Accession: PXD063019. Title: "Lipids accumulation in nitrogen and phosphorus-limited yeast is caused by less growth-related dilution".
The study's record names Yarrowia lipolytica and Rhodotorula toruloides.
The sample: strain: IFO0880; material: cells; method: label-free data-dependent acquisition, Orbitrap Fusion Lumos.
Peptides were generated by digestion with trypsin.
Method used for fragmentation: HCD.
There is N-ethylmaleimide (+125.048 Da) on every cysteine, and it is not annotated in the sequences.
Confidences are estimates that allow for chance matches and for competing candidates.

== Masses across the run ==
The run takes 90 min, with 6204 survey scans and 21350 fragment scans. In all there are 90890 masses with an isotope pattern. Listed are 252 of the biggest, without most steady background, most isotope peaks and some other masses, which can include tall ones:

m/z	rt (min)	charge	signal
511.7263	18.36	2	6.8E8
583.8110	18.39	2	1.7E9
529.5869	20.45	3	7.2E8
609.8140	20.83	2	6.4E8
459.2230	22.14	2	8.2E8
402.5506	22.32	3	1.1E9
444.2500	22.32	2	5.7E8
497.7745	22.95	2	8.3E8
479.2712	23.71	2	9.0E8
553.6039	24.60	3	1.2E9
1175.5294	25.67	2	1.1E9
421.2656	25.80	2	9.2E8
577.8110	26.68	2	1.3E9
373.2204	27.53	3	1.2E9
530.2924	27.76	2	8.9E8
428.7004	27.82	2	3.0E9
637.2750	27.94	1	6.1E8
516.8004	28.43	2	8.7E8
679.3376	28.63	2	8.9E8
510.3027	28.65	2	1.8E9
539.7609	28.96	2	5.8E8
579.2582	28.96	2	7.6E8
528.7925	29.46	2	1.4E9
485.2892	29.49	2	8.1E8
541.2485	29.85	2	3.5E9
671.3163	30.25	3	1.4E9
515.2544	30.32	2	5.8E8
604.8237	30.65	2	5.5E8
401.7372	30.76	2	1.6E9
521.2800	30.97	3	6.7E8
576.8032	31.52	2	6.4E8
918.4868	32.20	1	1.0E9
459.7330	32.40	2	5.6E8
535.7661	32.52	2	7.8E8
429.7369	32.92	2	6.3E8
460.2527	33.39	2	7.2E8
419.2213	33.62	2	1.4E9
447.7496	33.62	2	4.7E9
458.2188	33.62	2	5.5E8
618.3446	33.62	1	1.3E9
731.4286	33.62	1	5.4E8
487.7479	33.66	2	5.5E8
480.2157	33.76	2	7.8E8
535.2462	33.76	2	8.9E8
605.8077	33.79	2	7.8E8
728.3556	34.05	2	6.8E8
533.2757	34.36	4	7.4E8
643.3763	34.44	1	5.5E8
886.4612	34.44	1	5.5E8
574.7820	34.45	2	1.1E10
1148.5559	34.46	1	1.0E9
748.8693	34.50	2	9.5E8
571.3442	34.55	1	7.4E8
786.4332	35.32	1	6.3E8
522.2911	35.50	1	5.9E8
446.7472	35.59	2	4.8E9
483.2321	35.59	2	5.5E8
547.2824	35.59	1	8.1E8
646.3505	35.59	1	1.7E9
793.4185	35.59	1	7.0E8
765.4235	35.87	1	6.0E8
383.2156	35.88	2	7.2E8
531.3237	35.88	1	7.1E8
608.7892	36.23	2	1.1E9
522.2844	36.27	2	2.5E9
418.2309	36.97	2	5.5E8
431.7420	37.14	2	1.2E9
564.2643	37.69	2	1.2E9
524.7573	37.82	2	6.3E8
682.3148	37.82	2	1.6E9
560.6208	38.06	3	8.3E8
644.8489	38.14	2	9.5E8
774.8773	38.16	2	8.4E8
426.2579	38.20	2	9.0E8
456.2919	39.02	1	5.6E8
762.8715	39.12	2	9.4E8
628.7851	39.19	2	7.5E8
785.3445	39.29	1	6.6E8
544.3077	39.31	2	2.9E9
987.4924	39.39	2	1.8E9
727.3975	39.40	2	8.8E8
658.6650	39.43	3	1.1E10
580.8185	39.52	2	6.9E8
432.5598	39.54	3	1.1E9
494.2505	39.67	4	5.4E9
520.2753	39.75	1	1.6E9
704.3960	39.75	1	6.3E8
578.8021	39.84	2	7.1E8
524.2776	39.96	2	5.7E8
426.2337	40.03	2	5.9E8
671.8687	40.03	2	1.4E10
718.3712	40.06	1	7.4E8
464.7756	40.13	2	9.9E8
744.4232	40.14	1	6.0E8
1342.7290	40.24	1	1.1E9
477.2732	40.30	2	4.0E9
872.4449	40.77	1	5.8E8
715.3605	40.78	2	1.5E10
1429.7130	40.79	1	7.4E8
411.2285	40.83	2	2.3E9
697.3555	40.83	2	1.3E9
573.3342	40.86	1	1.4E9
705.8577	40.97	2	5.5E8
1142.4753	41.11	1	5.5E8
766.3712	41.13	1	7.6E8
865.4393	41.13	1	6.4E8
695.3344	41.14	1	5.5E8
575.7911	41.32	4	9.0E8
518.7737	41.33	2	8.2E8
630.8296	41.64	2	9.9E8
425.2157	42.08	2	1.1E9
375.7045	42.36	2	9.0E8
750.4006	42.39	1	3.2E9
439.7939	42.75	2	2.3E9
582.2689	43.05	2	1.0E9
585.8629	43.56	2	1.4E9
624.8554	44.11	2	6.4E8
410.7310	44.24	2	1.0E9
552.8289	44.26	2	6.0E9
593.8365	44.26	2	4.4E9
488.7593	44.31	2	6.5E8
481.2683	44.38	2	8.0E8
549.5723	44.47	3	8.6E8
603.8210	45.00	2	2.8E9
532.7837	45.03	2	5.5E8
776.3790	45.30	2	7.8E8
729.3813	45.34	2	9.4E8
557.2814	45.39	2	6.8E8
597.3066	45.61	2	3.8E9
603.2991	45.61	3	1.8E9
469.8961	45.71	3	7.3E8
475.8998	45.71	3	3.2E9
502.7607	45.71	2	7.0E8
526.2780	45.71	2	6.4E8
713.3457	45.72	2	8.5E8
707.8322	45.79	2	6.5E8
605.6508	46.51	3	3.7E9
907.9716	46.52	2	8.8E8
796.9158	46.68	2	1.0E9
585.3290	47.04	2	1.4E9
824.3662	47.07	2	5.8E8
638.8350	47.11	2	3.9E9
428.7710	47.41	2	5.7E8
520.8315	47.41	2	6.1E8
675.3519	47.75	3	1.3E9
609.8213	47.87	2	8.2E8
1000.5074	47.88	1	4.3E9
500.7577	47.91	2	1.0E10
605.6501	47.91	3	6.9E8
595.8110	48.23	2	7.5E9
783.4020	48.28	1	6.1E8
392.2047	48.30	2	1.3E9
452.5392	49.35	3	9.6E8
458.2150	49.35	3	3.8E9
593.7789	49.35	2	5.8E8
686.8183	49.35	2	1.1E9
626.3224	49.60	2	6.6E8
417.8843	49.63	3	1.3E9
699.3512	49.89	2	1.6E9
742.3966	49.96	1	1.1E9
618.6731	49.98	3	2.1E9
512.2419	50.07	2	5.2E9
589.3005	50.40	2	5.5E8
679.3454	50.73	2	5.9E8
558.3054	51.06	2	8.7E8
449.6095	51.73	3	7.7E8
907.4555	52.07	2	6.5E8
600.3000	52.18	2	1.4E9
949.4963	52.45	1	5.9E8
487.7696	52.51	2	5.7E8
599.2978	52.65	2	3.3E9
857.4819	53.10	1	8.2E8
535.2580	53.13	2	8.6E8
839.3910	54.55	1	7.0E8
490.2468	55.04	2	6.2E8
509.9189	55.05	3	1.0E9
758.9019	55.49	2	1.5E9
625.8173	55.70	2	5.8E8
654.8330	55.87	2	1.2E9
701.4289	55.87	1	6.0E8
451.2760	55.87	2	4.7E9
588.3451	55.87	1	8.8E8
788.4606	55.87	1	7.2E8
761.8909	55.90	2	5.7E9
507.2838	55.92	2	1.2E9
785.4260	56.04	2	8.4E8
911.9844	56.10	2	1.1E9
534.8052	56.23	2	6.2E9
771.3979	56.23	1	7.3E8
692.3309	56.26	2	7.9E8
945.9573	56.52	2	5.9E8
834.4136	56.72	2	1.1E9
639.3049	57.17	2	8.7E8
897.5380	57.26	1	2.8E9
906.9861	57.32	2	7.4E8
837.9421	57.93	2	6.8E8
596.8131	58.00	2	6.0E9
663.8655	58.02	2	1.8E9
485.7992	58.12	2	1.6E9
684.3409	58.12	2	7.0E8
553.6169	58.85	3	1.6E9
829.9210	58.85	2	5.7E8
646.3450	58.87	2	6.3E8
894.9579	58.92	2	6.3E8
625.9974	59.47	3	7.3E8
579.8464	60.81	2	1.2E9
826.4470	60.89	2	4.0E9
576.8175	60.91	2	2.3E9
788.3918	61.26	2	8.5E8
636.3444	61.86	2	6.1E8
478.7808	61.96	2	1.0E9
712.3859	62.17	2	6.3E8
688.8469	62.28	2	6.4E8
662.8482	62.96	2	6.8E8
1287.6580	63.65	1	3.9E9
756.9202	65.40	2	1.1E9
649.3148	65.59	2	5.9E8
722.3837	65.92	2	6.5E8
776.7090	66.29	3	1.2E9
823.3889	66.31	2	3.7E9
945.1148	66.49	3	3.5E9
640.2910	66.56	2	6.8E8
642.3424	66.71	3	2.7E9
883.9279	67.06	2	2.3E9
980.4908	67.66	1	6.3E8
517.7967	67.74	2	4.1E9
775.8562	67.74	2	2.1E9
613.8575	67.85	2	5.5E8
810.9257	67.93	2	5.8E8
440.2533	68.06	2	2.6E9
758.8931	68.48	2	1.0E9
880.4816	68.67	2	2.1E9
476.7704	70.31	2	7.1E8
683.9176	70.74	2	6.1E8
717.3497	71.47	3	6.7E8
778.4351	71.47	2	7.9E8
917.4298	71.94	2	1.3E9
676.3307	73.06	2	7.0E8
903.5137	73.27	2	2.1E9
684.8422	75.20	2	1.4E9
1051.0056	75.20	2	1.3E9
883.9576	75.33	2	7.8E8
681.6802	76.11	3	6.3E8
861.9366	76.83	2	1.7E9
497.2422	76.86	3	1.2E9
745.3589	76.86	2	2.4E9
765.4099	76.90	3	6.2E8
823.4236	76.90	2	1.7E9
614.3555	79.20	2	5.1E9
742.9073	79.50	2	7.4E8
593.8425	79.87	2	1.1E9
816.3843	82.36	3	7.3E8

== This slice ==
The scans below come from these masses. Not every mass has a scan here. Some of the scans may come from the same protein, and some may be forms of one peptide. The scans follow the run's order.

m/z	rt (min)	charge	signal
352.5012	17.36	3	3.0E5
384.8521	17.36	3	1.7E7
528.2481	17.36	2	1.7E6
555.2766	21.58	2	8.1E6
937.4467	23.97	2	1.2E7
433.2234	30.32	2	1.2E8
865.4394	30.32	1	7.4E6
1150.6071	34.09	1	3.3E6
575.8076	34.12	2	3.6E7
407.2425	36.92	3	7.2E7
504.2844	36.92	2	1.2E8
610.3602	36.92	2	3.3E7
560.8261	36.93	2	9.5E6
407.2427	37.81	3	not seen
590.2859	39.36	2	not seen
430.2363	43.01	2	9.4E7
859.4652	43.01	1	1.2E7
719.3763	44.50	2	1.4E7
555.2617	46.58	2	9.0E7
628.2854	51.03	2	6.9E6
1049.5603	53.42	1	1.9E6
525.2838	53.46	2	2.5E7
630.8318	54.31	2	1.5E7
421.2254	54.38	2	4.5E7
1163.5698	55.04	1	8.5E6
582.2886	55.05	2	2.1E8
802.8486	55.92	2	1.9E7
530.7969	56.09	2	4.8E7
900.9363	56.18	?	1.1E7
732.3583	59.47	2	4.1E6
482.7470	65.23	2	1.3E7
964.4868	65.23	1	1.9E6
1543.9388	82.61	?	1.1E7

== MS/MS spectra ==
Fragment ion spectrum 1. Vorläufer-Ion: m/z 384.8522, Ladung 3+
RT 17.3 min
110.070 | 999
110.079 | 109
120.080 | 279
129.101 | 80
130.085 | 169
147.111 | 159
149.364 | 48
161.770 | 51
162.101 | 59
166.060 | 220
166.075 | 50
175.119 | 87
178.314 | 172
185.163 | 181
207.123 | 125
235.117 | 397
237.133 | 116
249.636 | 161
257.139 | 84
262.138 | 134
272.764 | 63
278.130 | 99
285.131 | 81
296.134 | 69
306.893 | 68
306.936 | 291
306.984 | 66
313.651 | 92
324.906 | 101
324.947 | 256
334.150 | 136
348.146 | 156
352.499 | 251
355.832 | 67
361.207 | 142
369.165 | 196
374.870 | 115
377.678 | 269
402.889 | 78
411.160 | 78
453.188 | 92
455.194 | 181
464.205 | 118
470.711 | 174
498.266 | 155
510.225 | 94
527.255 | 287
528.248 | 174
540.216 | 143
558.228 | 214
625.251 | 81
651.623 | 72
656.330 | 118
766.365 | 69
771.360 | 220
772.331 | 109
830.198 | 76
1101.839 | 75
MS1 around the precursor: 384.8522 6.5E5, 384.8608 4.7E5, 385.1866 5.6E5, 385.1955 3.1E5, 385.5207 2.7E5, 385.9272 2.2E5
Call: PHFDASHVDK
Estimated confidence: 80%
Alternative assignments: PHFDSAHVDK (confidence 10%)
More than one peptide fits the precursor and some of the fragments.
Explained peaks for the leading candidate: 147.111 -> y1, 262.138 -> y2, 361.207 -> y3, 498.266 -> y4, 249.636 -> y4^2, 656.330 -> y6, 771.360 -> y7, 528.248 -> y9^2, 352.499 -> y9^3, 235.117 -> b2, 129.101 -> y1-H2O, 130.085 -> y1-NH3, 377.678 -> y7-NH3^2, 207.123 -> a2, 296.134 -> internal ASH, 411.160 -> internal DASH, 110.070 -> imm H, 120.080 -> imm F

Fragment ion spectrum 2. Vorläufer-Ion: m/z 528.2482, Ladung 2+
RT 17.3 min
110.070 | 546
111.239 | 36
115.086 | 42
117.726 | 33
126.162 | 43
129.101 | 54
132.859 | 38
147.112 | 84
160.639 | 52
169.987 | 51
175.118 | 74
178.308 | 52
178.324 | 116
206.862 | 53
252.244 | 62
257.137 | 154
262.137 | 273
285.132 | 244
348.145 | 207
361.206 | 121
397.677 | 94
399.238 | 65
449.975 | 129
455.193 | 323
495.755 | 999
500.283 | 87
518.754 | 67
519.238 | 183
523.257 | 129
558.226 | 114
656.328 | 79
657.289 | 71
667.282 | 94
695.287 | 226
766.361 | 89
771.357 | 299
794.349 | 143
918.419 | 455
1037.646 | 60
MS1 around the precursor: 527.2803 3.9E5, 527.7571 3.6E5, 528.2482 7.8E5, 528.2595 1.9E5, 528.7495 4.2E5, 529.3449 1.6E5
Call: HFDSAHVDK
Estimated confidence: 99%
Explained peaks: 147.112 -> y1, 262.137 -> y2, 361.206 -> y3, 656.328 -> y6, 771.357 -> y7, 918.419 -> y8, 285.132 -> b2, 558.226 -> b5, 695.287 -> b6, 348.145 -> b6^2, 794.349 -> b7, 397.677 -> b7^2, 455.193 -> b8^2, 129.101 -> y1-H2O, 257.137 -> a2, 766.361 -> a7, 519.238 -> parent-H2O^2, 110.070 -> imm H

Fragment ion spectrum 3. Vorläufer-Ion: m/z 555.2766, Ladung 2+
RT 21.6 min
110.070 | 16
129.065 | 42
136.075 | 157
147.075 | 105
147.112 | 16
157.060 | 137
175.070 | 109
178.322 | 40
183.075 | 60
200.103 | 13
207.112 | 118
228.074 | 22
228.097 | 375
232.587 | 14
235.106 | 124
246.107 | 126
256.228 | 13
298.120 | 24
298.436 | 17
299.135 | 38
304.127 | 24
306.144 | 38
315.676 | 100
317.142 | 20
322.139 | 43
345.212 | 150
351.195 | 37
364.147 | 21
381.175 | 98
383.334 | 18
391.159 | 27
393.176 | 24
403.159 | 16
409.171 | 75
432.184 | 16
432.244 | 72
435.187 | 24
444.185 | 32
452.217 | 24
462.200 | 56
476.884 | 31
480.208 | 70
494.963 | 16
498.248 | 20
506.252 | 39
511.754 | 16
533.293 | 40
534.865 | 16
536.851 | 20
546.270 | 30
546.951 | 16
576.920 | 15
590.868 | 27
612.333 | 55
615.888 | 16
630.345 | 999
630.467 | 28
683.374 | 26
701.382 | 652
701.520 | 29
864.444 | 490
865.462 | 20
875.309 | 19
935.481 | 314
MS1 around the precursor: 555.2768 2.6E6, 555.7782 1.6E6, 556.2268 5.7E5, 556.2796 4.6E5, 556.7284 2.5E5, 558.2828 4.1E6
Call: SSAYAPTSPTK
Estimated confidence: 99%
Explained peaks: 147.112 -> y1, 345.212 -> y3, 432.244 -> y4, 533.293 -> y5, 630.345 -> y6, 315.676 -> y6^2, 701.382 -> y7, 351.195 -> y7^2, 864.444 -> y8, 935.481 -> y9, 175.070 -> b2, 246.107 -> b3, 409.171 -> b4, 480.208 -> b5, 612.333 -> y6-H2O, 683.374 -> y7-H2O, 157.060 -> b2-H2O, 228.097 -> b3-H2O, 391.159 -> b4-H2O, 462.200 -> b5-H2O, 147.075 -> a2, 381.175 -> a4, 546.270 -> parent-H2O^2, 207.112 -> internal AY-CO, 235.106 -> internal AY, 304.127 -> internal SAY-H2O, 306.144 -> internal AYA, 322.139 -> internal SAY, 393.176 -> internal SAYA, 136.075 -> imm Y

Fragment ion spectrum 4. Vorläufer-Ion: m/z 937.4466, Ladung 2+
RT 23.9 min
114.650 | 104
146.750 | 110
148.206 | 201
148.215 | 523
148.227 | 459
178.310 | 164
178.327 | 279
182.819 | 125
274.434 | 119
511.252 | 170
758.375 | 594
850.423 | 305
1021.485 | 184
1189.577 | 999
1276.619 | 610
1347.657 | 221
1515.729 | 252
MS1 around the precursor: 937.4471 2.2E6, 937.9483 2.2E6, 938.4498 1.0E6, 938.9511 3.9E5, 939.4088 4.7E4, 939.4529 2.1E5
Call: SSPSPAASPAPTTQSASSSR
Estimated confidence: 90%
Explained peaks: 1021.485 -> y10, 511.252 -> y10^2, 1189.577 -> y12, 1276.619 -> y13, 1347.657 -> y14, 1515.729 -> y16, 758.375 -> y16^2, 850.423 -> y18^2

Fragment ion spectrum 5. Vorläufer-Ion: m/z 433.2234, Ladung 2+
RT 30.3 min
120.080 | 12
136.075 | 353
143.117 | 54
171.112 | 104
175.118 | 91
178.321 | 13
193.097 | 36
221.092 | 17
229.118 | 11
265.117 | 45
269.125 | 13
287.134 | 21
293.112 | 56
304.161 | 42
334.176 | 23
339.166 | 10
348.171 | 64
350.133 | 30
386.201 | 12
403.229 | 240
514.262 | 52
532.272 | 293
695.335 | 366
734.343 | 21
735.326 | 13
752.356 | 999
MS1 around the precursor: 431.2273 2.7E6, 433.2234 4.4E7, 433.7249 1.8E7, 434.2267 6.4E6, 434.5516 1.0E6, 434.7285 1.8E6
Call: LGYEVER
Estimated confidence: 99%
Explained peaks: 175.118 -> y1, 304.161 -> y2, 403.229 -> y3, 532.272 -> y4, 695.335 -> y5, 348.171 -> y5^2, 752.356 -> y6, 171.112 -> b2, 334.176 -> b3, 287.134 -> y2-NH3, 386.201 -> y3-NH3, 514.262 -> y4-H2O, 339.166 -> y5-H2O^2, 734.343 -> y6-H2O, 735.326 -> y6-NH3, 143.117 -> a2, 193.097 -> internal GY-CO, 221.092 -> internal GY, 229.118 -> internal EV, 265.117 -> internal YE-CO, 293.112 -> internal YE, 350.133 -> internal GYE, 136.075 -> imm Y

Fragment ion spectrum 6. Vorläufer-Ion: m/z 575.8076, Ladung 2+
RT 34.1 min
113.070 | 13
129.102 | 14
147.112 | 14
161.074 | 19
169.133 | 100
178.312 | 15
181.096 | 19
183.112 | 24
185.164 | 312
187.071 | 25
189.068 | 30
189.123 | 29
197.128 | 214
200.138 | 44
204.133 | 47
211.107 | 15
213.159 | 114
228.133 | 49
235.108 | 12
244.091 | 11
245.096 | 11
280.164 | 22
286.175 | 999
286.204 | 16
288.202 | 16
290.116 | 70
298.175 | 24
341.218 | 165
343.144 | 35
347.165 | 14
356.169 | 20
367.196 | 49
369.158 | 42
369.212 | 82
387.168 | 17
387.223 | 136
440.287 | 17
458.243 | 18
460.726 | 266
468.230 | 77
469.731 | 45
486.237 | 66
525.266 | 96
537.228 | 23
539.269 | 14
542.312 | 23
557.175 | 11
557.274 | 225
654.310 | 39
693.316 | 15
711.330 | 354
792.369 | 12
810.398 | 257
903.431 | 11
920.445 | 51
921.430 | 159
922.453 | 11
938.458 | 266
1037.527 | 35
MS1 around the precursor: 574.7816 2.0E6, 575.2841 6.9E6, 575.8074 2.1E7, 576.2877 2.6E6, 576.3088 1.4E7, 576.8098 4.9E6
Call: LVQVGEGTYGK
Estimated confidence: 99%
Explained peaks: 147.112 -> y1, 204.133 -> y2, 367.196 -> y3, 525.266 -> y5, 654.310 -> y6, 711.330 -> y7, 356.169 -> y7^2, 810.398 -> y8, 938.458 -> y9, 469.731 -> y9^2, 1037.527 -> y10, 213.159 -> b2, 341.218 -> b3, 440.287 -> b4, 129.102 -> y1-H2O, 693.316 -> y7-H2O, 347.165 -> y7-H2O^2, 920.445 -> y9-H2O, 921.430 -> y9-NH3, 460.726 -> y9-H2O^2, 185.164 -> a2, 187.071 -> internal GE, 200.138 -> internal VQ-CO, 228.133 -> internal VQ, 244.091 -> internal GEG

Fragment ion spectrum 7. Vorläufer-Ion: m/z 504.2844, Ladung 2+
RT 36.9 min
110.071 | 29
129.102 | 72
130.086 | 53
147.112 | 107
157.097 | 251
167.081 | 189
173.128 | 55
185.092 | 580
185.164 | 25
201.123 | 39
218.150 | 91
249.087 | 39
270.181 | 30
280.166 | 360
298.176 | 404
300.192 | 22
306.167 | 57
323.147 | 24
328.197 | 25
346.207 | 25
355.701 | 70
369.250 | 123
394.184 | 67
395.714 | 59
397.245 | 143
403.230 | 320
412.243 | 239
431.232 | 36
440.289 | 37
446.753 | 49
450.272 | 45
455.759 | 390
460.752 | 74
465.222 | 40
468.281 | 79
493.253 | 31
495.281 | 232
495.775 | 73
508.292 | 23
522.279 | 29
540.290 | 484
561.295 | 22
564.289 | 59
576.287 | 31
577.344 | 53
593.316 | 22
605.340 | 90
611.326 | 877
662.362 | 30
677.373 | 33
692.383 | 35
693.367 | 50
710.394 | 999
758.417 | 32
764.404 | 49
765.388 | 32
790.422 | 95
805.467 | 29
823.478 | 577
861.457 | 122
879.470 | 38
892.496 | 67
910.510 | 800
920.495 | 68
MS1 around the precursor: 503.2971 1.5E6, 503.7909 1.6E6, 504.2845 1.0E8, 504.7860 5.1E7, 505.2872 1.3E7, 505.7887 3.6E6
Call: PSIVAHGQAK
Estimated confidence: 99%
Explained peaks: 147.112 -> y1, 218.150 -> y2, 346.207 -> y3, 403.230 -> y4, 540.290 -> y5, 611.326 -> y6, 306.167 -> y6^2, 710.394 -> y7, 355.701 -> y7^2, 823.478 -> y8, 412.243 -> y8^2, 910.510 -> y9, 455.759 -> y9^2, 185.092 -> b2, 298.176 -> b3, 397.245 -> b4, 468.281 -> b5, 605.340 -> b6, 662.362 -> b7, 790.422 -> b8, 395.714 -> b8^2, 861.457 -> b9, 431.232 -> b9^2, 129.102 -> y1-H2O, 130.086 -> y1-NH3, 201.123 -> y2-NH3, 328.197 -> y3-H2O, 693.367 -> y7-NH3, 892.496 -> y9-H2O, 446.753 -> y9-H2O^2, 167.081 -> b2-H2O, 280.166 -> b3-H2O, 450.272 -> b5-H2O, 157.097 -> a2, 270.181 -> a3, 369.250 -> a4, 440.289 -> a5, 577.344 -> a6, 495.281 -> parent-H2O^2, 495.775 -> parent-NH3^2, 300.192 -> internal SIV, 323.147 -> internal HGQ, 394.184 -> internal AHGQ, 110.071 -> imm H

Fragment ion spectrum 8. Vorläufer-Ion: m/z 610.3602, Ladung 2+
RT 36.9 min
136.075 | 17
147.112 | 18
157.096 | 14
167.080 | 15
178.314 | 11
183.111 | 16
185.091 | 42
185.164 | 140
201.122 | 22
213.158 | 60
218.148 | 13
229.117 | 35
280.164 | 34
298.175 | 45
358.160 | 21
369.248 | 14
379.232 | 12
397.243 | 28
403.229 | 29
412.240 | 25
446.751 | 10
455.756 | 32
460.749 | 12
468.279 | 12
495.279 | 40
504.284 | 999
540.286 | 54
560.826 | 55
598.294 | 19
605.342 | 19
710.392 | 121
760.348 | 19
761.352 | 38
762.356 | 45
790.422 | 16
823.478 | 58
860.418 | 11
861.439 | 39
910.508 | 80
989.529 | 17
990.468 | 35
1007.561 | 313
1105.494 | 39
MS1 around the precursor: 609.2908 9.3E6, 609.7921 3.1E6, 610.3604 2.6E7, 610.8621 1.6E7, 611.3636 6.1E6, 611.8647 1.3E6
Against scan 7, the neutral mass is about 212.15 Da heavier. The two peak together, so the shorter may have broken off the longer in the ion source. Shared peaks include that scan's y2, y4, y5, y7, y8, y8^2, y9 and y9^2. Shifted by that mass: that scan's b2 to 397.243 (b4 here).
Call: VLPSIVAHGQAK
Estimated confidence: 99%
Explained peaks: 147.112 -> y1, 218.148 -> y2, 403.229 -> y4, 540.286 -> y5, 710.392 -> y7, 823.478 -> y8, 412.240 -> y8^2, 910.508 -> y9, 455.756 -> y9^2, 1007.561 -> y10, 504.284 -> y10^2, 560.826 -> y11^2, 213.158 -> b2, 397.243 -> b4, 201.122 -> y2-NH3, 446.751 -> y9-H2O^2, 495.279 -> y10-H2O^2, 379.232 -> b4-H2O, 185.164 -> a2, 369.248 -> a4, 157.096 -> internal PS-CO, 167.080 -> internal PS-H2O, 185.091 -> internal PS, 280.164 -> internal LPS-H2O, 298.175 -> internal LPS, 468.279 -> internal PSIVA, 605.342 -> internal PSIVAH

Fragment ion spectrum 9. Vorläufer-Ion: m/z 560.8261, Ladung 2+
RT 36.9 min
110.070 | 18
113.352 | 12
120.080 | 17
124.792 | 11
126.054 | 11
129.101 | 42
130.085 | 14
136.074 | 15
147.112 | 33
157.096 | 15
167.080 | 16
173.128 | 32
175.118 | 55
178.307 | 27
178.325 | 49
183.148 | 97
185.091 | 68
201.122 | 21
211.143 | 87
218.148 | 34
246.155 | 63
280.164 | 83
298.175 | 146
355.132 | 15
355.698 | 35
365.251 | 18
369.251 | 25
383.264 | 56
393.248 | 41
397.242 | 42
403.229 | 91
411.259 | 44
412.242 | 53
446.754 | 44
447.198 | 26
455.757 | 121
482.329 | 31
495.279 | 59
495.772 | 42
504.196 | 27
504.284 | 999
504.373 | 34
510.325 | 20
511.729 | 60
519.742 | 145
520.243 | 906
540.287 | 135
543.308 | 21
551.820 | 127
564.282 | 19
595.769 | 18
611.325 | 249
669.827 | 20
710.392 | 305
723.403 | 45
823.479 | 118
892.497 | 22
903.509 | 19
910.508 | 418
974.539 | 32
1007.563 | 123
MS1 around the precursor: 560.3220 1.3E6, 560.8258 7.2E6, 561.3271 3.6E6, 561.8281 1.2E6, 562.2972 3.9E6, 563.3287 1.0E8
Against scan 8, this peptide measures about 99.07 Da lighter. The two peak together, so the shorter may have broken off the longer in the ion source. The peaks in common include scan 8's y5, y7, y8, y8^2, y9, y9^2, y10 and y10^2. Moved by the same mass: that scan's b4 to 298.175 (b3 here).
Call: LPSIVAHGQAK
Estimated confidence: 99%
Explained peaks: 147.112 -> y1, 218.148 -> y2, 403.229 -> y4, 540.287 -> y5, 611.325 -> y6, 710.392 -> y7, 355.698 -> y7^2, 823.479 -> y8, 412.242 -> y8^2, 910.508 -> y9, 455.757 -> y9^2, 1007.563 -> y10, 504.284 -> y10^2, 211.143 -> b2, 298.175 -> b3, 411.259 -> b4, 510.325 -> b5, 903.509 -> b9, 974.539 -> b10, 129.101 -> y1-H2O, 130.085 -> y1-NH3, 201.122 -> y2-NH3, 892.497 -> y9-H2O, 446.754 -> y9-H2O^2, 495.279 -> y10-H2O^2, 495.772 -> y10-NH3^2, 280.164 -> b3-H2O, 393.248 -> b4-H2O, 183.148 -> a2, 383.264 -> a4, 482.329 -> a5, 551.820 -> parent-H2O^2, 157.096 -> internal PS-CO, 167.080 -> internal PS-H2O, 185.091 -> internal PS, 397.242 -> internal PSIV, 110.070 -> imm H

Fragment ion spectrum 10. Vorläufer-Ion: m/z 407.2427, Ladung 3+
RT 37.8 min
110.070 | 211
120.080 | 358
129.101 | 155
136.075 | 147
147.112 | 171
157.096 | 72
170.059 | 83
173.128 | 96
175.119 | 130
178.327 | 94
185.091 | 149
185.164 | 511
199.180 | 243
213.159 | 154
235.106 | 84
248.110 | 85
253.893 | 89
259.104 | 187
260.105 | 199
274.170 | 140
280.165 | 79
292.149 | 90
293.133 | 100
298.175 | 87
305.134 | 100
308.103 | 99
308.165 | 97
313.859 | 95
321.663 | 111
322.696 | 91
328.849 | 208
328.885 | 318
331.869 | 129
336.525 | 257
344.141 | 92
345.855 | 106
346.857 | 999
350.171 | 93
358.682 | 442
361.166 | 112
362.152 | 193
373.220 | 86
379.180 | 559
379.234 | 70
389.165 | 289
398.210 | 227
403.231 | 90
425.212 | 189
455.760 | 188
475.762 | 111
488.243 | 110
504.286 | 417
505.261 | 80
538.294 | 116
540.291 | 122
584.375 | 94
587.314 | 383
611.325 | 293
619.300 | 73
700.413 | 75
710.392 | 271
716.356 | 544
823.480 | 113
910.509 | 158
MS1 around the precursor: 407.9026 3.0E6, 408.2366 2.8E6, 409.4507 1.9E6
The same neutral mass as scan 8, at another charge. Shared peaks include scan 8's y1, y4, y5, y7, y8, y9, y9^2 and y10^2.
Call: VLPSIVAHGQAK
Estimated confidence: 99%
Explained peaks: 147.112 -> y1, 403.231 -> y4, 540.291 -> y5, 611.325 -> y6, 710.392 -> y7, 823.480 -> y8, 910.509 -> y9, 455.760 -> y9^2, 504.286 -> y10^2, 336.525 -> y10^3, 213.159 -> b2, 129.101 -> y1-H2O, 379.234 -> b4-H2O, 185.164 -> a2, 280.165 -> internal LPS-H2O, 298.175 -> internal LPS, 110.070 -> imm H

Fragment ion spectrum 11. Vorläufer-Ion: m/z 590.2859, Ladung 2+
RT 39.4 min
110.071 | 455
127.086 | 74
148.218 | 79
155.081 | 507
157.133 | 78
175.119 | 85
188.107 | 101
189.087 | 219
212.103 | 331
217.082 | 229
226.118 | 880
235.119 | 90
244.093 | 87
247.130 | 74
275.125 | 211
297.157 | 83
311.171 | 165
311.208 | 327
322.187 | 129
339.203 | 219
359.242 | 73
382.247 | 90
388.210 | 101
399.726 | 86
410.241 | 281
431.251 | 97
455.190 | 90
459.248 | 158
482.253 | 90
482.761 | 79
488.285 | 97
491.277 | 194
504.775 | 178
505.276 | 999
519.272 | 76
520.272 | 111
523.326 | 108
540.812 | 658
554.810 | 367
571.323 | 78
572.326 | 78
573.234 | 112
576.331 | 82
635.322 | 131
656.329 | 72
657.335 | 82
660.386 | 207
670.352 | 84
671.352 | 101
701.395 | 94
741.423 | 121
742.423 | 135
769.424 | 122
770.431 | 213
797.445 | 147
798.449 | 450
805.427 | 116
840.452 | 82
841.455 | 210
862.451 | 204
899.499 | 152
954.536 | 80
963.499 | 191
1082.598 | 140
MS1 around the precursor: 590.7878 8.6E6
Call: SETGGLM[Oxidation]EALR
Estimated confidence: 90%
Explained peaks: 175.119 -> y1, 359.242 -> y3, 488.285 -> y4, 635.322 -> y5, 805.427 -> y7, 862.451 -> y8, 963.499 -> y9, 482.253 -> y9^2, 217.082 -> b2, 571.323 -> y5-CH4SO, 798.449 -> y8-CH4SO, 899.499 -> y9-CH4SO, 189.087 -> a2

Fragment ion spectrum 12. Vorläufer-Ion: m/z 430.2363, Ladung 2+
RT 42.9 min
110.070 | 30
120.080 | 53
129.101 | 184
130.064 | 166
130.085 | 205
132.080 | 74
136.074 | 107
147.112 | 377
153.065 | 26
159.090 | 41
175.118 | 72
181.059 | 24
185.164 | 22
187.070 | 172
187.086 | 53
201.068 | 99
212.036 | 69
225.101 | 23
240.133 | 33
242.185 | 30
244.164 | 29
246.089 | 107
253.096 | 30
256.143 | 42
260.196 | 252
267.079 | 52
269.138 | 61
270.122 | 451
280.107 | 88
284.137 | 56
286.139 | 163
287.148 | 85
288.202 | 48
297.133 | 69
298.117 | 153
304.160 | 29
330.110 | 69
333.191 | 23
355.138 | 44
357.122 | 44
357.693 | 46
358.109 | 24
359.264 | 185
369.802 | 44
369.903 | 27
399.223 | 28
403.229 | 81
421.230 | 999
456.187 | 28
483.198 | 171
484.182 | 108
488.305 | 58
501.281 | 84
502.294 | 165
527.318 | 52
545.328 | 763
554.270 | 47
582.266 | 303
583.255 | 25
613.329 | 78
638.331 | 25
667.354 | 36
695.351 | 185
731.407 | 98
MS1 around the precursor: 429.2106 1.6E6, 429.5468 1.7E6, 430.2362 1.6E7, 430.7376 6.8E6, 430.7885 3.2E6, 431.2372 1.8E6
Call: QWGEVLK
Estimated confidence: 99%
Explained peaks: 147.112 -> y1, 260.196 -> y2, 359.264 -> y3, 488.305 -> y4, 545.328 -> y5, 731.407 -> y6, 129.101 -> y1-H2O, 130.085 -> y1-NH3, 242.185 -> y2-H2O, 527.318 -> y5-H2O, 357.693 -> y6-NH3^2, 297.133 -> b2-H2O, 298.117 -> b2-NH3, 355.138 -> b3-NH3, 483.198 -> b4-H2O, 484.182 -> b4-NH3, 582.266 -> b5-H2O, 583.255 -> b5-NH3, 695.351 -> b6-H2O, 287.148 -> a2, 421.230 -> parent-H2O^2, 187.070 -> internal GE, 286.139 -> internal GEV, 399.223 -> internal GEVL, 159.090 -> imm W

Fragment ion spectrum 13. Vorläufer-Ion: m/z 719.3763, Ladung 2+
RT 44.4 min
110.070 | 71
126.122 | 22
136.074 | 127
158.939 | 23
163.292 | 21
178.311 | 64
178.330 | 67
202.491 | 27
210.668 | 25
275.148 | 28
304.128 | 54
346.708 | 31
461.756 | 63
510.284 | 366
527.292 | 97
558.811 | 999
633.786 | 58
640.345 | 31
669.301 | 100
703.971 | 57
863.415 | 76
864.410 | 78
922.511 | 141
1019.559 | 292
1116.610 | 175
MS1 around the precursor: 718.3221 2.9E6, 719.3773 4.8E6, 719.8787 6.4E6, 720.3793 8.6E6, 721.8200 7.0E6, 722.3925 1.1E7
Call: ASYPPPNALPTGPR
Estimated confidence: 90%
Explained peaks: 527.292 -> y5, 922.511 -> y9, 461.756 -> y9^2, 1019.559 -> y10, 510.284 -> y10^2, 1116.610 -> y11, 558.811 -> y11^2, 640.345 -> y12^2, 304.128 -> b3-H2O, 136.074 -> imm Y

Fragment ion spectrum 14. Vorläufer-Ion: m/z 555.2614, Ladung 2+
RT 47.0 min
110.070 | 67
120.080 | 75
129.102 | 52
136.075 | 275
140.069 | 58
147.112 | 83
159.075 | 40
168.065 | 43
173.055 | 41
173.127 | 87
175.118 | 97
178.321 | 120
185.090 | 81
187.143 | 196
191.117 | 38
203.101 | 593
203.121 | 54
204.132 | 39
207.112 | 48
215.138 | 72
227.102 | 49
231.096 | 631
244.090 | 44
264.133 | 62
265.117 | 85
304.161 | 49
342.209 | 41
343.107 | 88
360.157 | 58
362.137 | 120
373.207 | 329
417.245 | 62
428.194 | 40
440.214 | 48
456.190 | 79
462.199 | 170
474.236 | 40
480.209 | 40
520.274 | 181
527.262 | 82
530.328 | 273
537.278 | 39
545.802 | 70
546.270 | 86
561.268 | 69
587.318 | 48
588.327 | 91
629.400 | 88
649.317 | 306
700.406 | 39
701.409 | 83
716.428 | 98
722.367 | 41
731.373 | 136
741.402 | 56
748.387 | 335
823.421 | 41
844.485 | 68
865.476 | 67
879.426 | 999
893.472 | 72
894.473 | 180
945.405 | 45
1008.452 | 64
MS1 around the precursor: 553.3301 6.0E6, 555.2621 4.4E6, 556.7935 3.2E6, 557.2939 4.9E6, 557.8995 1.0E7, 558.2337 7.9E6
Call: TEMVEFPEK
Estimated confidence: 99%
Explained peaks: 147.112 -> y1, 373.207 -> y3, 520.274 -> y4, 649.317 -> y5, 748.387 -> y6, 879.426 -> y7, 440.214 -> y7^2, 231.096 -> b2, 362.137 -> b3, 129.102 -> y1-H2O, 945.405 -> b8-H2O, 203.101 -> a2, 227.102 -> internal PE, 360.157 -> internal EMV, 120.080 -> imm F

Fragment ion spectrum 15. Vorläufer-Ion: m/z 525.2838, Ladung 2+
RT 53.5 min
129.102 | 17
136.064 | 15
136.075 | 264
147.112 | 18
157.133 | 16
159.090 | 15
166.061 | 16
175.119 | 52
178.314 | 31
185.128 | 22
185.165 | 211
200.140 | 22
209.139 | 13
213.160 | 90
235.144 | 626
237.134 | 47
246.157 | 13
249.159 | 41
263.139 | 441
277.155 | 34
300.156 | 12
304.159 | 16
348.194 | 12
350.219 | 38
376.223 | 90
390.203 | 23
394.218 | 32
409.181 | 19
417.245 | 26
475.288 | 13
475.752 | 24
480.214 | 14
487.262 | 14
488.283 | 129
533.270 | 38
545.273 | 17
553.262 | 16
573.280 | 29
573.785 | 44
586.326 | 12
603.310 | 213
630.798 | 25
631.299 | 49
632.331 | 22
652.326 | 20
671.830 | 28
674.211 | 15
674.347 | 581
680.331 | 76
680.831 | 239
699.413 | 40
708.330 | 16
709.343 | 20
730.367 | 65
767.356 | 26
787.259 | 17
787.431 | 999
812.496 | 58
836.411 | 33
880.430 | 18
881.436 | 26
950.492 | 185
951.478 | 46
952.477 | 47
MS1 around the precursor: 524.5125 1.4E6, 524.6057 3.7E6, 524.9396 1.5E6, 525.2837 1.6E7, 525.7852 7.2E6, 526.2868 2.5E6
Call: VYLADALER
Estimated confidence: 99%
Explained peaks: 175.119 -> y1, 304.159 -> y2, 417.245 -> y3, 488.283 -> y4, 603.310 -> y5, 674.347 -> y6, 787.431 -> y7, 394.218 -> y7^2, 950.492 -> y8, 475.752 -> y8^2, 263.139 -> b2, 376.223 -> b3, 235.144 -> a2, 157.133 -> internal LA-CO, 185.128 -> internal LA, 249.159 -> internal YL-CO, 277.155 -> internal YL, 300.156 -> internal LAD, 348.194 -> internal YLA, 136.075 -> imm Y
Likely co-fragmented peptide: LVVDGHAIDVYNEK, 3+, precursor 524.61. Ions: 147.112 -> y1, 213.160 -> b2, 553.262 -> y4, 652.326 -> y5, 767.356 -> y6, 951.478 -> y8

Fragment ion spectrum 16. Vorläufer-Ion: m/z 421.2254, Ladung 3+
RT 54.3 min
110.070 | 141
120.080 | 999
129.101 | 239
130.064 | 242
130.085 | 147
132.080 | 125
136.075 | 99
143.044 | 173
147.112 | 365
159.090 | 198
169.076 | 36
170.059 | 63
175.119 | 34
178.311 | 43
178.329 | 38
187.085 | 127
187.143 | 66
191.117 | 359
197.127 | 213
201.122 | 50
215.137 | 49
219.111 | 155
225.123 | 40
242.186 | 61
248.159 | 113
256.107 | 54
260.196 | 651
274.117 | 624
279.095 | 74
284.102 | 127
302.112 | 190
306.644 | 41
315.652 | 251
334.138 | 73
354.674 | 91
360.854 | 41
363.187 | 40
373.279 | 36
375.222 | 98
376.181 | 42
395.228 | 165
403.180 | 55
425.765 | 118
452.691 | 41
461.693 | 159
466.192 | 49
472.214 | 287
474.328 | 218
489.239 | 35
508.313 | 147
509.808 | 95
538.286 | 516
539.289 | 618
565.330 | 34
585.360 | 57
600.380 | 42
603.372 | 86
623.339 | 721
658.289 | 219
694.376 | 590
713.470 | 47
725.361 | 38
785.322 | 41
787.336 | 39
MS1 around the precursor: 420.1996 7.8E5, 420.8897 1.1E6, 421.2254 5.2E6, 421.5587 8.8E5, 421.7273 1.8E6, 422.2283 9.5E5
Call: AREDWETILK picked at isotope +1
Estimated confidence: 99%
Explained peaks: 147.112 -> y1, 260.196 -> y2, 373.279 -> y3, 187.143 -> y3^2, 474.328 -> y4, 603.372 -> y5, 395.228 -> y6^2, 472.214 -> b4, 658.289 -> b5, 787.336 -> b6, 129.101 -> y1-H2O, 130.085 -> y1-NH3, 242.186 -> y2-H2O, 585.360 -> y5-H2O, 159.090 -> imm W

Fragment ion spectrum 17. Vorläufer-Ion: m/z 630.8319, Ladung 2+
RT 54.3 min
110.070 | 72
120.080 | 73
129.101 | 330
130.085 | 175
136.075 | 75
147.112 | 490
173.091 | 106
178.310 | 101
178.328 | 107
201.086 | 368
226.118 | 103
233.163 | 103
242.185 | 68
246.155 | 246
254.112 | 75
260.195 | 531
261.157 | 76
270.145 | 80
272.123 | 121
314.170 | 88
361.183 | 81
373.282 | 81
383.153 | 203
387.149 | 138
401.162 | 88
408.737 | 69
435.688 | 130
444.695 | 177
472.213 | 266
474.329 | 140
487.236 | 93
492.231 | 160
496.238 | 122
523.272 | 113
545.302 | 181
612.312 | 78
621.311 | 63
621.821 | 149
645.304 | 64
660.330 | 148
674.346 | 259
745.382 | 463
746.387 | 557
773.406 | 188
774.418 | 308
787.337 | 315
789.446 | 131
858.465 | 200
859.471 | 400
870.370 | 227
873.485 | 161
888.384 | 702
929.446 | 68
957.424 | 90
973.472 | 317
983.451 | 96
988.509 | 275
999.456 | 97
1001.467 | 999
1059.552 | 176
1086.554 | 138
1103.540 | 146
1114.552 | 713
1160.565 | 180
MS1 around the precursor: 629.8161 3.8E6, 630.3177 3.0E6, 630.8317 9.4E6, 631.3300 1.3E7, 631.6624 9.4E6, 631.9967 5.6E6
Call: AREDWETILK
Estimated confidence: 85%
Explained peaks: 147.112 -> y1, 260.195 -> y2, 373.282 -> y3, 474.329 -> y4, 789.446 -> y6, 472.213 -> b4, 787.337 -> b6, 888.384 -> b7, 444.695 -> b7^2, 1001.467 -> b8, 1114.552 -> b9, 129.101 -> y1-H2O, 130.085 -> y1-NH3, 242.185 -> y2-H2O, 870.370 -> b7-H2O, 435.688 -> b7-H2O^2, 983.451 -> b8-H2O, 492.231 -> b8-H2O^2, 973.472 -> a8, 1086.554 -> a9, 621.821 -> parent-H2O^2
Likely co-fragmented peptide: EAAELAEALDAR, 2+, precursor 629.82. Ions: 201.086 -> b2, 246.155 -> y2, 272.123 -> b3, 361.183 -> y3, 545.302 -> y5, 674.346 -> y6, 745.382 -> y7, 858.465 -> y8

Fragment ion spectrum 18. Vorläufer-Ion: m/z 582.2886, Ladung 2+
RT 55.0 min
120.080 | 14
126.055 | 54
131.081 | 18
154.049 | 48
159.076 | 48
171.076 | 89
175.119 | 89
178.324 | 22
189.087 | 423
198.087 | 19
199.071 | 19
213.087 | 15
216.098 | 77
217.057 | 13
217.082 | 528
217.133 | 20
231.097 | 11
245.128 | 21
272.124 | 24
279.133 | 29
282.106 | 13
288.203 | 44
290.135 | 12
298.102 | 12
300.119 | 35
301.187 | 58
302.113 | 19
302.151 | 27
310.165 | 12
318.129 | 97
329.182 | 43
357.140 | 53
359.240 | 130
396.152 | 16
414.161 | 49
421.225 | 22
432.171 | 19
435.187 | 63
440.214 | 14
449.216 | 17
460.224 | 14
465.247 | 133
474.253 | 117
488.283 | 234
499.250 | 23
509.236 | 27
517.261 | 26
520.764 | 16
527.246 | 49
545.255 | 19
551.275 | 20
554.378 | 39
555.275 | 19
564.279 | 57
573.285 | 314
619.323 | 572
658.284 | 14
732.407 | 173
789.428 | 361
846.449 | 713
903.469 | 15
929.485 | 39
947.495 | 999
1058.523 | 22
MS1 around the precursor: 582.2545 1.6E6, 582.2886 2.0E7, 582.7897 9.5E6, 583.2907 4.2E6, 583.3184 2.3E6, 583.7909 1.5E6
Relative to scan 11, the neutral mass is about 15.99 Da lighter. The peaks in common include scan 11's b2, y1, y3 and y4. Shifted by that mass, divided by the ion's charge: that scan's y5 to 619.323, y7 to 789.428, y8 to 846.449, y9 to 947.495, y9^2 to 474.253.
Call: SETGGLMEALR
Estimated confidence: 99%
Explained peaks: 175.119 -> y1, 288.203 -> y2, 359.240 -> y3, 488.283 -> y4, 619.323 -> y5, 310.165 -> y5^2, 732.407 -> y6, 789.428 -> y7, 846.449 -> y8, 947.495 -> y9, 474.253 -> y9^2, 217.082 -> b2, 318.129 -> b3, 432.171 -> b5, 545.255 -> b6, 929.485 -> y9-H2O, 465.247 -> y9-H2O^2, 1058.523 -> y10-H2O, 199.071 -> b2-H2O, 300.119 -> b3-H2O, 357.140 -> b4-H2O, 414.161 -> b5-H2O, 527.246 -> b6-H2O, 658.284 -> b7-H2O, 189.087 -> a2, 290.135 -> a3, 517.261 -> a6, 573.285 -> parent-H2O^2, 131.081 -> internal TG-CO, 159.076 -> internal TG, 198.087 -> internal TGG-H2O, 213.087 -> internal ET-H2O, 216.098 -> internal TGG, 231.097 -> internal ET, 302.151 -> internal GLM, 329.182 -> internal TGGL

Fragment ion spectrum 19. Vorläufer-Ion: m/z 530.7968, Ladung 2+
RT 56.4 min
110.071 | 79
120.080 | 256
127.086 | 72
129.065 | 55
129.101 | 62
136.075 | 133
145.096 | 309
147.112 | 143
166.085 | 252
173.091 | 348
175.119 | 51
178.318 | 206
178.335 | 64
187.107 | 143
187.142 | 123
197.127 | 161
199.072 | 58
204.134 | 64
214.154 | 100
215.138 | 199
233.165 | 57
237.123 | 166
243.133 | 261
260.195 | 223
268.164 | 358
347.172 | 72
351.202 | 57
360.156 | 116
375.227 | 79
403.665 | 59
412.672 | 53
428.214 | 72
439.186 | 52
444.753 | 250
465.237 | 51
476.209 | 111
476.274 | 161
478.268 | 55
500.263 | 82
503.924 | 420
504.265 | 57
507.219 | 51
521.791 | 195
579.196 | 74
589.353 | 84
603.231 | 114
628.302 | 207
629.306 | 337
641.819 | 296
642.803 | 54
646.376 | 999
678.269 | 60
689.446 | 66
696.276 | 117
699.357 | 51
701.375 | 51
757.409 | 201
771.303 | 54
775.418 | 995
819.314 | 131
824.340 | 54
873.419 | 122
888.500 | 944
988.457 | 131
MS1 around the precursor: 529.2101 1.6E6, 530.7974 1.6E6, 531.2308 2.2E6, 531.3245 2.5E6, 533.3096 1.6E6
Call: ATLEGLTDLK
Estimated confidence: 99%
Explained peaks: 147.112 -> y1, 260.195 -> y2, 375.227 -> y3, 476.274 -> y4, 589.353 -> y5, 646.376 -> y6, 775.418 -> y7, 888.500 -> y8, 444.753 -> y8^2, 173.091 -> b2, 129.101 -> y1-H2O, 757.409 -> y7-H2O, 268.164 -> b3-H2O, 145.096 -> a2, 521.791 -> parent-H2O^2, 187.142 -> internal TL-CO, 197.127 -> internal TL-H2O, 215.138 -> internal TL, 243.133 -> internal LE

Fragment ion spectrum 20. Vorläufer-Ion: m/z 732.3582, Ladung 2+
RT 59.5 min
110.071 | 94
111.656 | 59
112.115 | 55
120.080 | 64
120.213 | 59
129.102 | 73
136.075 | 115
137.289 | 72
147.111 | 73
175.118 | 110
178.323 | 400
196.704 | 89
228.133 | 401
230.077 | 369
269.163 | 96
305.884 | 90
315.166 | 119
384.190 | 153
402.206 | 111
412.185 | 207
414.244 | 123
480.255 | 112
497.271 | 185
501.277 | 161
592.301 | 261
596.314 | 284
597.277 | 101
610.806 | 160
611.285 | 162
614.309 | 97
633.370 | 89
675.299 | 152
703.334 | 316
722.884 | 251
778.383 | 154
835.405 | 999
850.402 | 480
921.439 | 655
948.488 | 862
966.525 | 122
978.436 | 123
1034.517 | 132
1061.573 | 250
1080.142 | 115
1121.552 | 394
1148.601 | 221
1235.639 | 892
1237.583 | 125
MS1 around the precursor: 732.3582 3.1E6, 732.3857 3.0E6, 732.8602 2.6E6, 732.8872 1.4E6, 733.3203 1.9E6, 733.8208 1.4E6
Call: DNISLAFSDSPAAR
Estimated confidence: 99%
Explained peaks: 175.118 -> y1, 414.244 -> y4, 501.277 -> y5, 703.334 -> y7, 850.402 -> y8, 921.439 -> y9, 1034.517 -> y10, 1121.552 -> y11, 230.077 -> b2, 614.309 -> b6, 412.185 -> b4-H2O, 315.166 -> a3, 120.080 -> imm F

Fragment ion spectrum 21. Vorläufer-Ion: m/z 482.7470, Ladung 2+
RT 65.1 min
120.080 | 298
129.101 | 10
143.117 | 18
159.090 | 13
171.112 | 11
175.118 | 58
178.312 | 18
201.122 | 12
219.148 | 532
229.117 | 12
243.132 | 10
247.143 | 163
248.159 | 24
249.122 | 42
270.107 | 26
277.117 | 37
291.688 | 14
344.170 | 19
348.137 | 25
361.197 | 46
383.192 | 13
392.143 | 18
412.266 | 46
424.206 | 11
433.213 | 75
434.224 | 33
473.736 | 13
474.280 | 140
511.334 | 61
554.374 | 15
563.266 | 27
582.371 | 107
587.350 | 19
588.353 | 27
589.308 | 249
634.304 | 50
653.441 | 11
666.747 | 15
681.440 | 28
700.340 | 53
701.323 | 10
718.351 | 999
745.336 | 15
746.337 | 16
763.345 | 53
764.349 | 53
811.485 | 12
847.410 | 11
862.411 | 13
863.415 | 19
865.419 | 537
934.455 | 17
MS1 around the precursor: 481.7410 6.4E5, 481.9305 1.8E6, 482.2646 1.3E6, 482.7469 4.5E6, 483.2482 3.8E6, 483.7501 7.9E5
Call: VFEDLWR
Estimated confidence: 99%
Explained peaks: 175.118 -> y1, 361.197 -> y2, 474.280 -> y3, 589.308 -> y4, 718.351 -> y5, 865.419 -> y6, 433.213 -> y6^2, 247.143 -> b2, 344.170 -> y2-NH3, 700.340 -> y5-H2O, 701.323 -> y5-NH3, 847.410 -> y6-H2O, 424.206 -> y6-H2O^2, 219.148 -> a2, 473.736 -> parent-H2O^2, 201.122 -> internal DL-CO, 229.117 -> internal DL, 249.122 -> internal FE-CO, 277.117 -> internal FE, 392.143 -> internal FED, 120.080 -> imm F, 159.090 -> imm W
Likely co-fragmented peptide: RAAIVAVEAEGETK, 3+, precursor 481.93. Ions: 248.159 -> y2, 412.266 -> b4, 434.224 -> y4, 511.334 -> b5, 563.266 -> y5, 582.371 -> b6, 634.304 -> y6, 681.440 -> b7, 763.345 -> y7, 862.411 -> y8

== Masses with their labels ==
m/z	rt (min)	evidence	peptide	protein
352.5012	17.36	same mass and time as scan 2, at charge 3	HFDSAHVDK	RHTO0S14e03554g1_1 (A0A061BBU3)
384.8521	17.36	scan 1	PHFDASHVDK (uncertain)	-
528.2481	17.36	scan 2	HFDSAHVDK	RHTO0S14e03554g1_1 (A0A061BBU3)
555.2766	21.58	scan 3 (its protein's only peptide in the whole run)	SSAYAPTSPTK	Uncharacterized protein (A0A511K7Y4) (rests on one peptide)
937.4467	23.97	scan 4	SSPSPAASPAPTTQSASSSR	BY PROTMAP: gi|342320655|gb|EGU12594.1| putative ER organization and biogenesis-related protein [Rhodotorula glutinis ATCC 204091] (A0A0K3C648)
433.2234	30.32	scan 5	LGYEVER	BY PROTMAP: gi|472587165|gb|EMS24664.1| zinc metalloprotease [Rhodosporidium toruloides NP11] gi|647394648|emb|CDR35881.1| RHTO0S01e09296g1_1 [Rhodosporidium toruloides] (A0A0K3CA83)
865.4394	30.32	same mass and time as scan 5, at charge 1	LGYEVER	BY PROTMAP: gi|472587165|gb|EMS24664.1| zinc metalloprotease [Rhodosporidium toruloides NP11] gi|647394648|emb|CDR35881.1| RHTO0S01e09296g1_1 [Rhodosporidium toruloides] (A0A0K3CA83)
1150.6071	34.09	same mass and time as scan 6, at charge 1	LVQVGEGTYGK	BY PROTMAP: gi|472585391|gb|EMS22945.1| cyclin-dependent protein kinase [Rhodosporidium toruloides NP11] gi|647399498|emb|CDR44325.1| RHTO0S09e02630g1_1 [Rhodosporidium toruloides] (A0A0K3CJM9)
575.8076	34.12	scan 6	LVQVGEGTYGK	BY PROTMAP: gi|472585391|gb|EMS22945.1| cyclin-dependent protein kinase [Rhodosporidium toruloides NP11] gi|647399498|emb|CDR44325.1| RHTO0S09e02630g1_1 [Rhodosporidium toruloides] (A0A0K3CJM9)
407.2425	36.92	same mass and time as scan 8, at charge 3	VLPSIVAHGQAK	BY PROTMAP: gi|472587165|gb|EMS24664.1| zinc metalloprotease [Rhodosporidium toruloides NP11] gi|647394648|emb|CDR35881.1| RHTO0S01e09296g1_1 [Rhodosporidium toruloides] (A0A0K3CA83)
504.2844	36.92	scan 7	PSIVAHGQAK	BY PROTMAP: gi|472587165|gb|EMS24664.1| zinc metalloprotease [Rhodosporidium toruloides NP11] gi|647394648|emb|CDR35881.1| RHTO0S01e09296g1_1 [Rhodosporidium toruloides] (A0A0K3CA83)
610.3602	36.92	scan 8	VLPSIVAHGQAK	BY PROTMAP: gi|472587165|gb|EMS24664.1| zinc metalloprotease [Rhodosporidium toruloides NP11] gi|647394648|emb|CDR35881.1| RHTO0S01e09296g1_1 [Rhodosporidium toruloides] (A0A0K3CA83)
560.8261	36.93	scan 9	LPSIVAHGQAK	BY PROTMAP: gi|472587165|gb|EMS24664.1| zinc metalloprotease [Rhodosporidium toruloides NP11] gi|647394648|emb|CDR35881.1| RHTO0S01e09296g1_1 [Rhodosporidium toruloides] (A0A0K3CA83)
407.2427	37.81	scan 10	VLPSIVAHGQAK	BY PROTMAP: gi|472587165|gb|EMS24664.1| zinc metalloprotease [Rhodosporidium toruloides NP11] gi|647394648|emb|CDR35881.1| RHTO0S01e09296g1_1 [Rhodosporidium toruloides] (A0A0K3CA83)
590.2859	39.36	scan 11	SETGGLM[Oxidation]EALR	BY PROTMAP: gi|472587165|gb|EMS24664.1| zinc metalloprotease [Rhodosporidium toruloides NP11] gi|647394648|emb|CDR35881.1| RHTO0S01e09296g1_1 [Rhodosporidium toruloides] (A0A0K3CA83)
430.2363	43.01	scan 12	QWGEVLK	BY PROTMAP: gi|472587165|gb|EMS24664.1| zinc metalloprotease [Rhodosporidium toruloides NP11] gi|647394648|emb|CDR35881.1| RHTO0S01e09296g1_1 [Rhodosporidium toruloides] (A0A0K3CA83)
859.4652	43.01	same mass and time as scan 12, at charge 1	QWGEVLK	BY PROTMAP: gi|472587165|gb|EMS24664.1| zinc metalloprotease [Rhodosporidium toruloides NP11] gi|647394648|emb|CDR35881.1| RHTO0S01e09296g1_1 [Rhodosporidium toruloides] (A0A0K3CA83)
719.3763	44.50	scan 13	ASYPPPNALPTGPR	BY PROTMAP: gi|472585391|gb|EMS22945.1| cyclin-dependent protein kinase [Rhodosporidium toruloides NP11] gi|647399498|emb|CDR44325.1| RHTO0S09e02630g1_1 [Rhodosporidium toruloides] (A0A0K3CJM9)
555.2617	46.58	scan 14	TEMVEFPEK	BY PROTMAP: gi|472587165|gb|EMS24664.1| zinc metalloprotease [Rhodosporidium toruloides NP11] gi|647394648|emb|CDR35881.1| RHTO0S01e09296g1_1 [Rhodosporidium toruloides] (A0A0K3CA83)
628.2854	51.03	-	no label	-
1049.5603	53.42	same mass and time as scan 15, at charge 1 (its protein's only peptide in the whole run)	VYLADALER	Histidine phosphatase superfamily (A0A2S9ZY89) (rests on one peptide)
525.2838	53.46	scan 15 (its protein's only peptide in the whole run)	VYLADALER	Histidine phosphatase superfamily (A0A2S9ZY89) (rests on one peptide)
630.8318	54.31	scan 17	AREDWETILK	BY PROTMAP: gi|342320655|gb|EGU12594.1| putative ER organization and biogenesis-related protein [Rhodotorula glutinis ATCC 204091] (A0A0K3C648)
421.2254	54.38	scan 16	AREDWETILK picked at isotope +1	BY PROTMAP: gi|342320655|gb|EGU12594.1| putative ER organization and biogenesis-related protein [Rhodotorula glutinis ATCC 204091] (A0A0K3C648)
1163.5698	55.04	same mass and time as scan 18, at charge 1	SETGGLMEALR	BY PROTMAP: gi|472587165|gb|EMS24664.1| zinc metalloprotease [Rhodosporidium toruloides NP11] gi|647394648|emb|CDR35881.1| RHTO0S01e09296g1_1 [Rhodosporidium toruloides] (A0A0K3CA83)
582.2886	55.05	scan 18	SETGGLMEALR	BY PROTMAP: gi|472587165|gb|EMS24664.1| zinc metalloprotease [Rhodosporidium toruloides NP11] gi|647394648|emb|CDR35881.1| RHTO0S01e09296g1_1 [Rhodosporidium toruloides] (A0A0K3CA83)
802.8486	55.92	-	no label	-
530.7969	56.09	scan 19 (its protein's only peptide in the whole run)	ATLEGLTDLK	DUF866-domain-containing protein (A0A2T0A9S7) (rests on one peptide)
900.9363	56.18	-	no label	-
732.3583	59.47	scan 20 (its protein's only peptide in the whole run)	DNISLAFSDSPAAR	Nicotinamide N-methyltransferase (A0A0K3CBZ5) (rests on one peptide)
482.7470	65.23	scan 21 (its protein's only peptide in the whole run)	VFEDLWR	tRNA-splicing endonuclease subunit Sen34 (A0A0K3CLB9) (rests on one peptide)
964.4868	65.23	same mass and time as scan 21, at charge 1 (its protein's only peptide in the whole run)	VFEDLWR	tRNA-splicing endonuclease subunit Sen34 (A0A0K3CLB9) (rests on one peptide)
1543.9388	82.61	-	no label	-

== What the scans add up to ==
- Scans 4, 16 and 17: 2 peptides of BY PROTMAP: gi|342320655|gb|EGU12594.1| putative ER organization and biogenesis-related protein [Rhodotorula glutinis ATCC 204091] (FGENESH: predicted gene_1.169, A0A0K3C648). These scans cover residues 259-278 and 752-761 of its 941 residues.
- Scans 5, 7, 8, 9, 10, 11, 12, 14 and 18: 7 peptides of BY PROTMAP: gi|472587165|gb|EMS24664.1| zinc metalloprotease [Rhodosporidium toruloides NP11] gi|647394648|emb|CDR35881.1| RHTO0S01e09296g1_1 [Rhodosporidium toruloides] (FGENESH: predicted gene_2.470, A0A0K3CA83). These scans cover residues 204-214, 256-267, 295-303, 466-472 and 1031-1037 of its 1066 residues.
- Scans 6 and 13: 2 peptides of BY PROTMAP: gi|472585391|gb|EMS22945.1| cyclin-dependent protein kinase [Rhodosporidium toruloides NP11] gi|647399498|emb|CDR44325.1| RHTO0S09e02630g1_1 [Rhodosporidium toruloides] (FGENESH: predicted gene_11.236, A0A0K3CJM9). These scans cover residues 479-492 and 838-848 of its 1157 residues.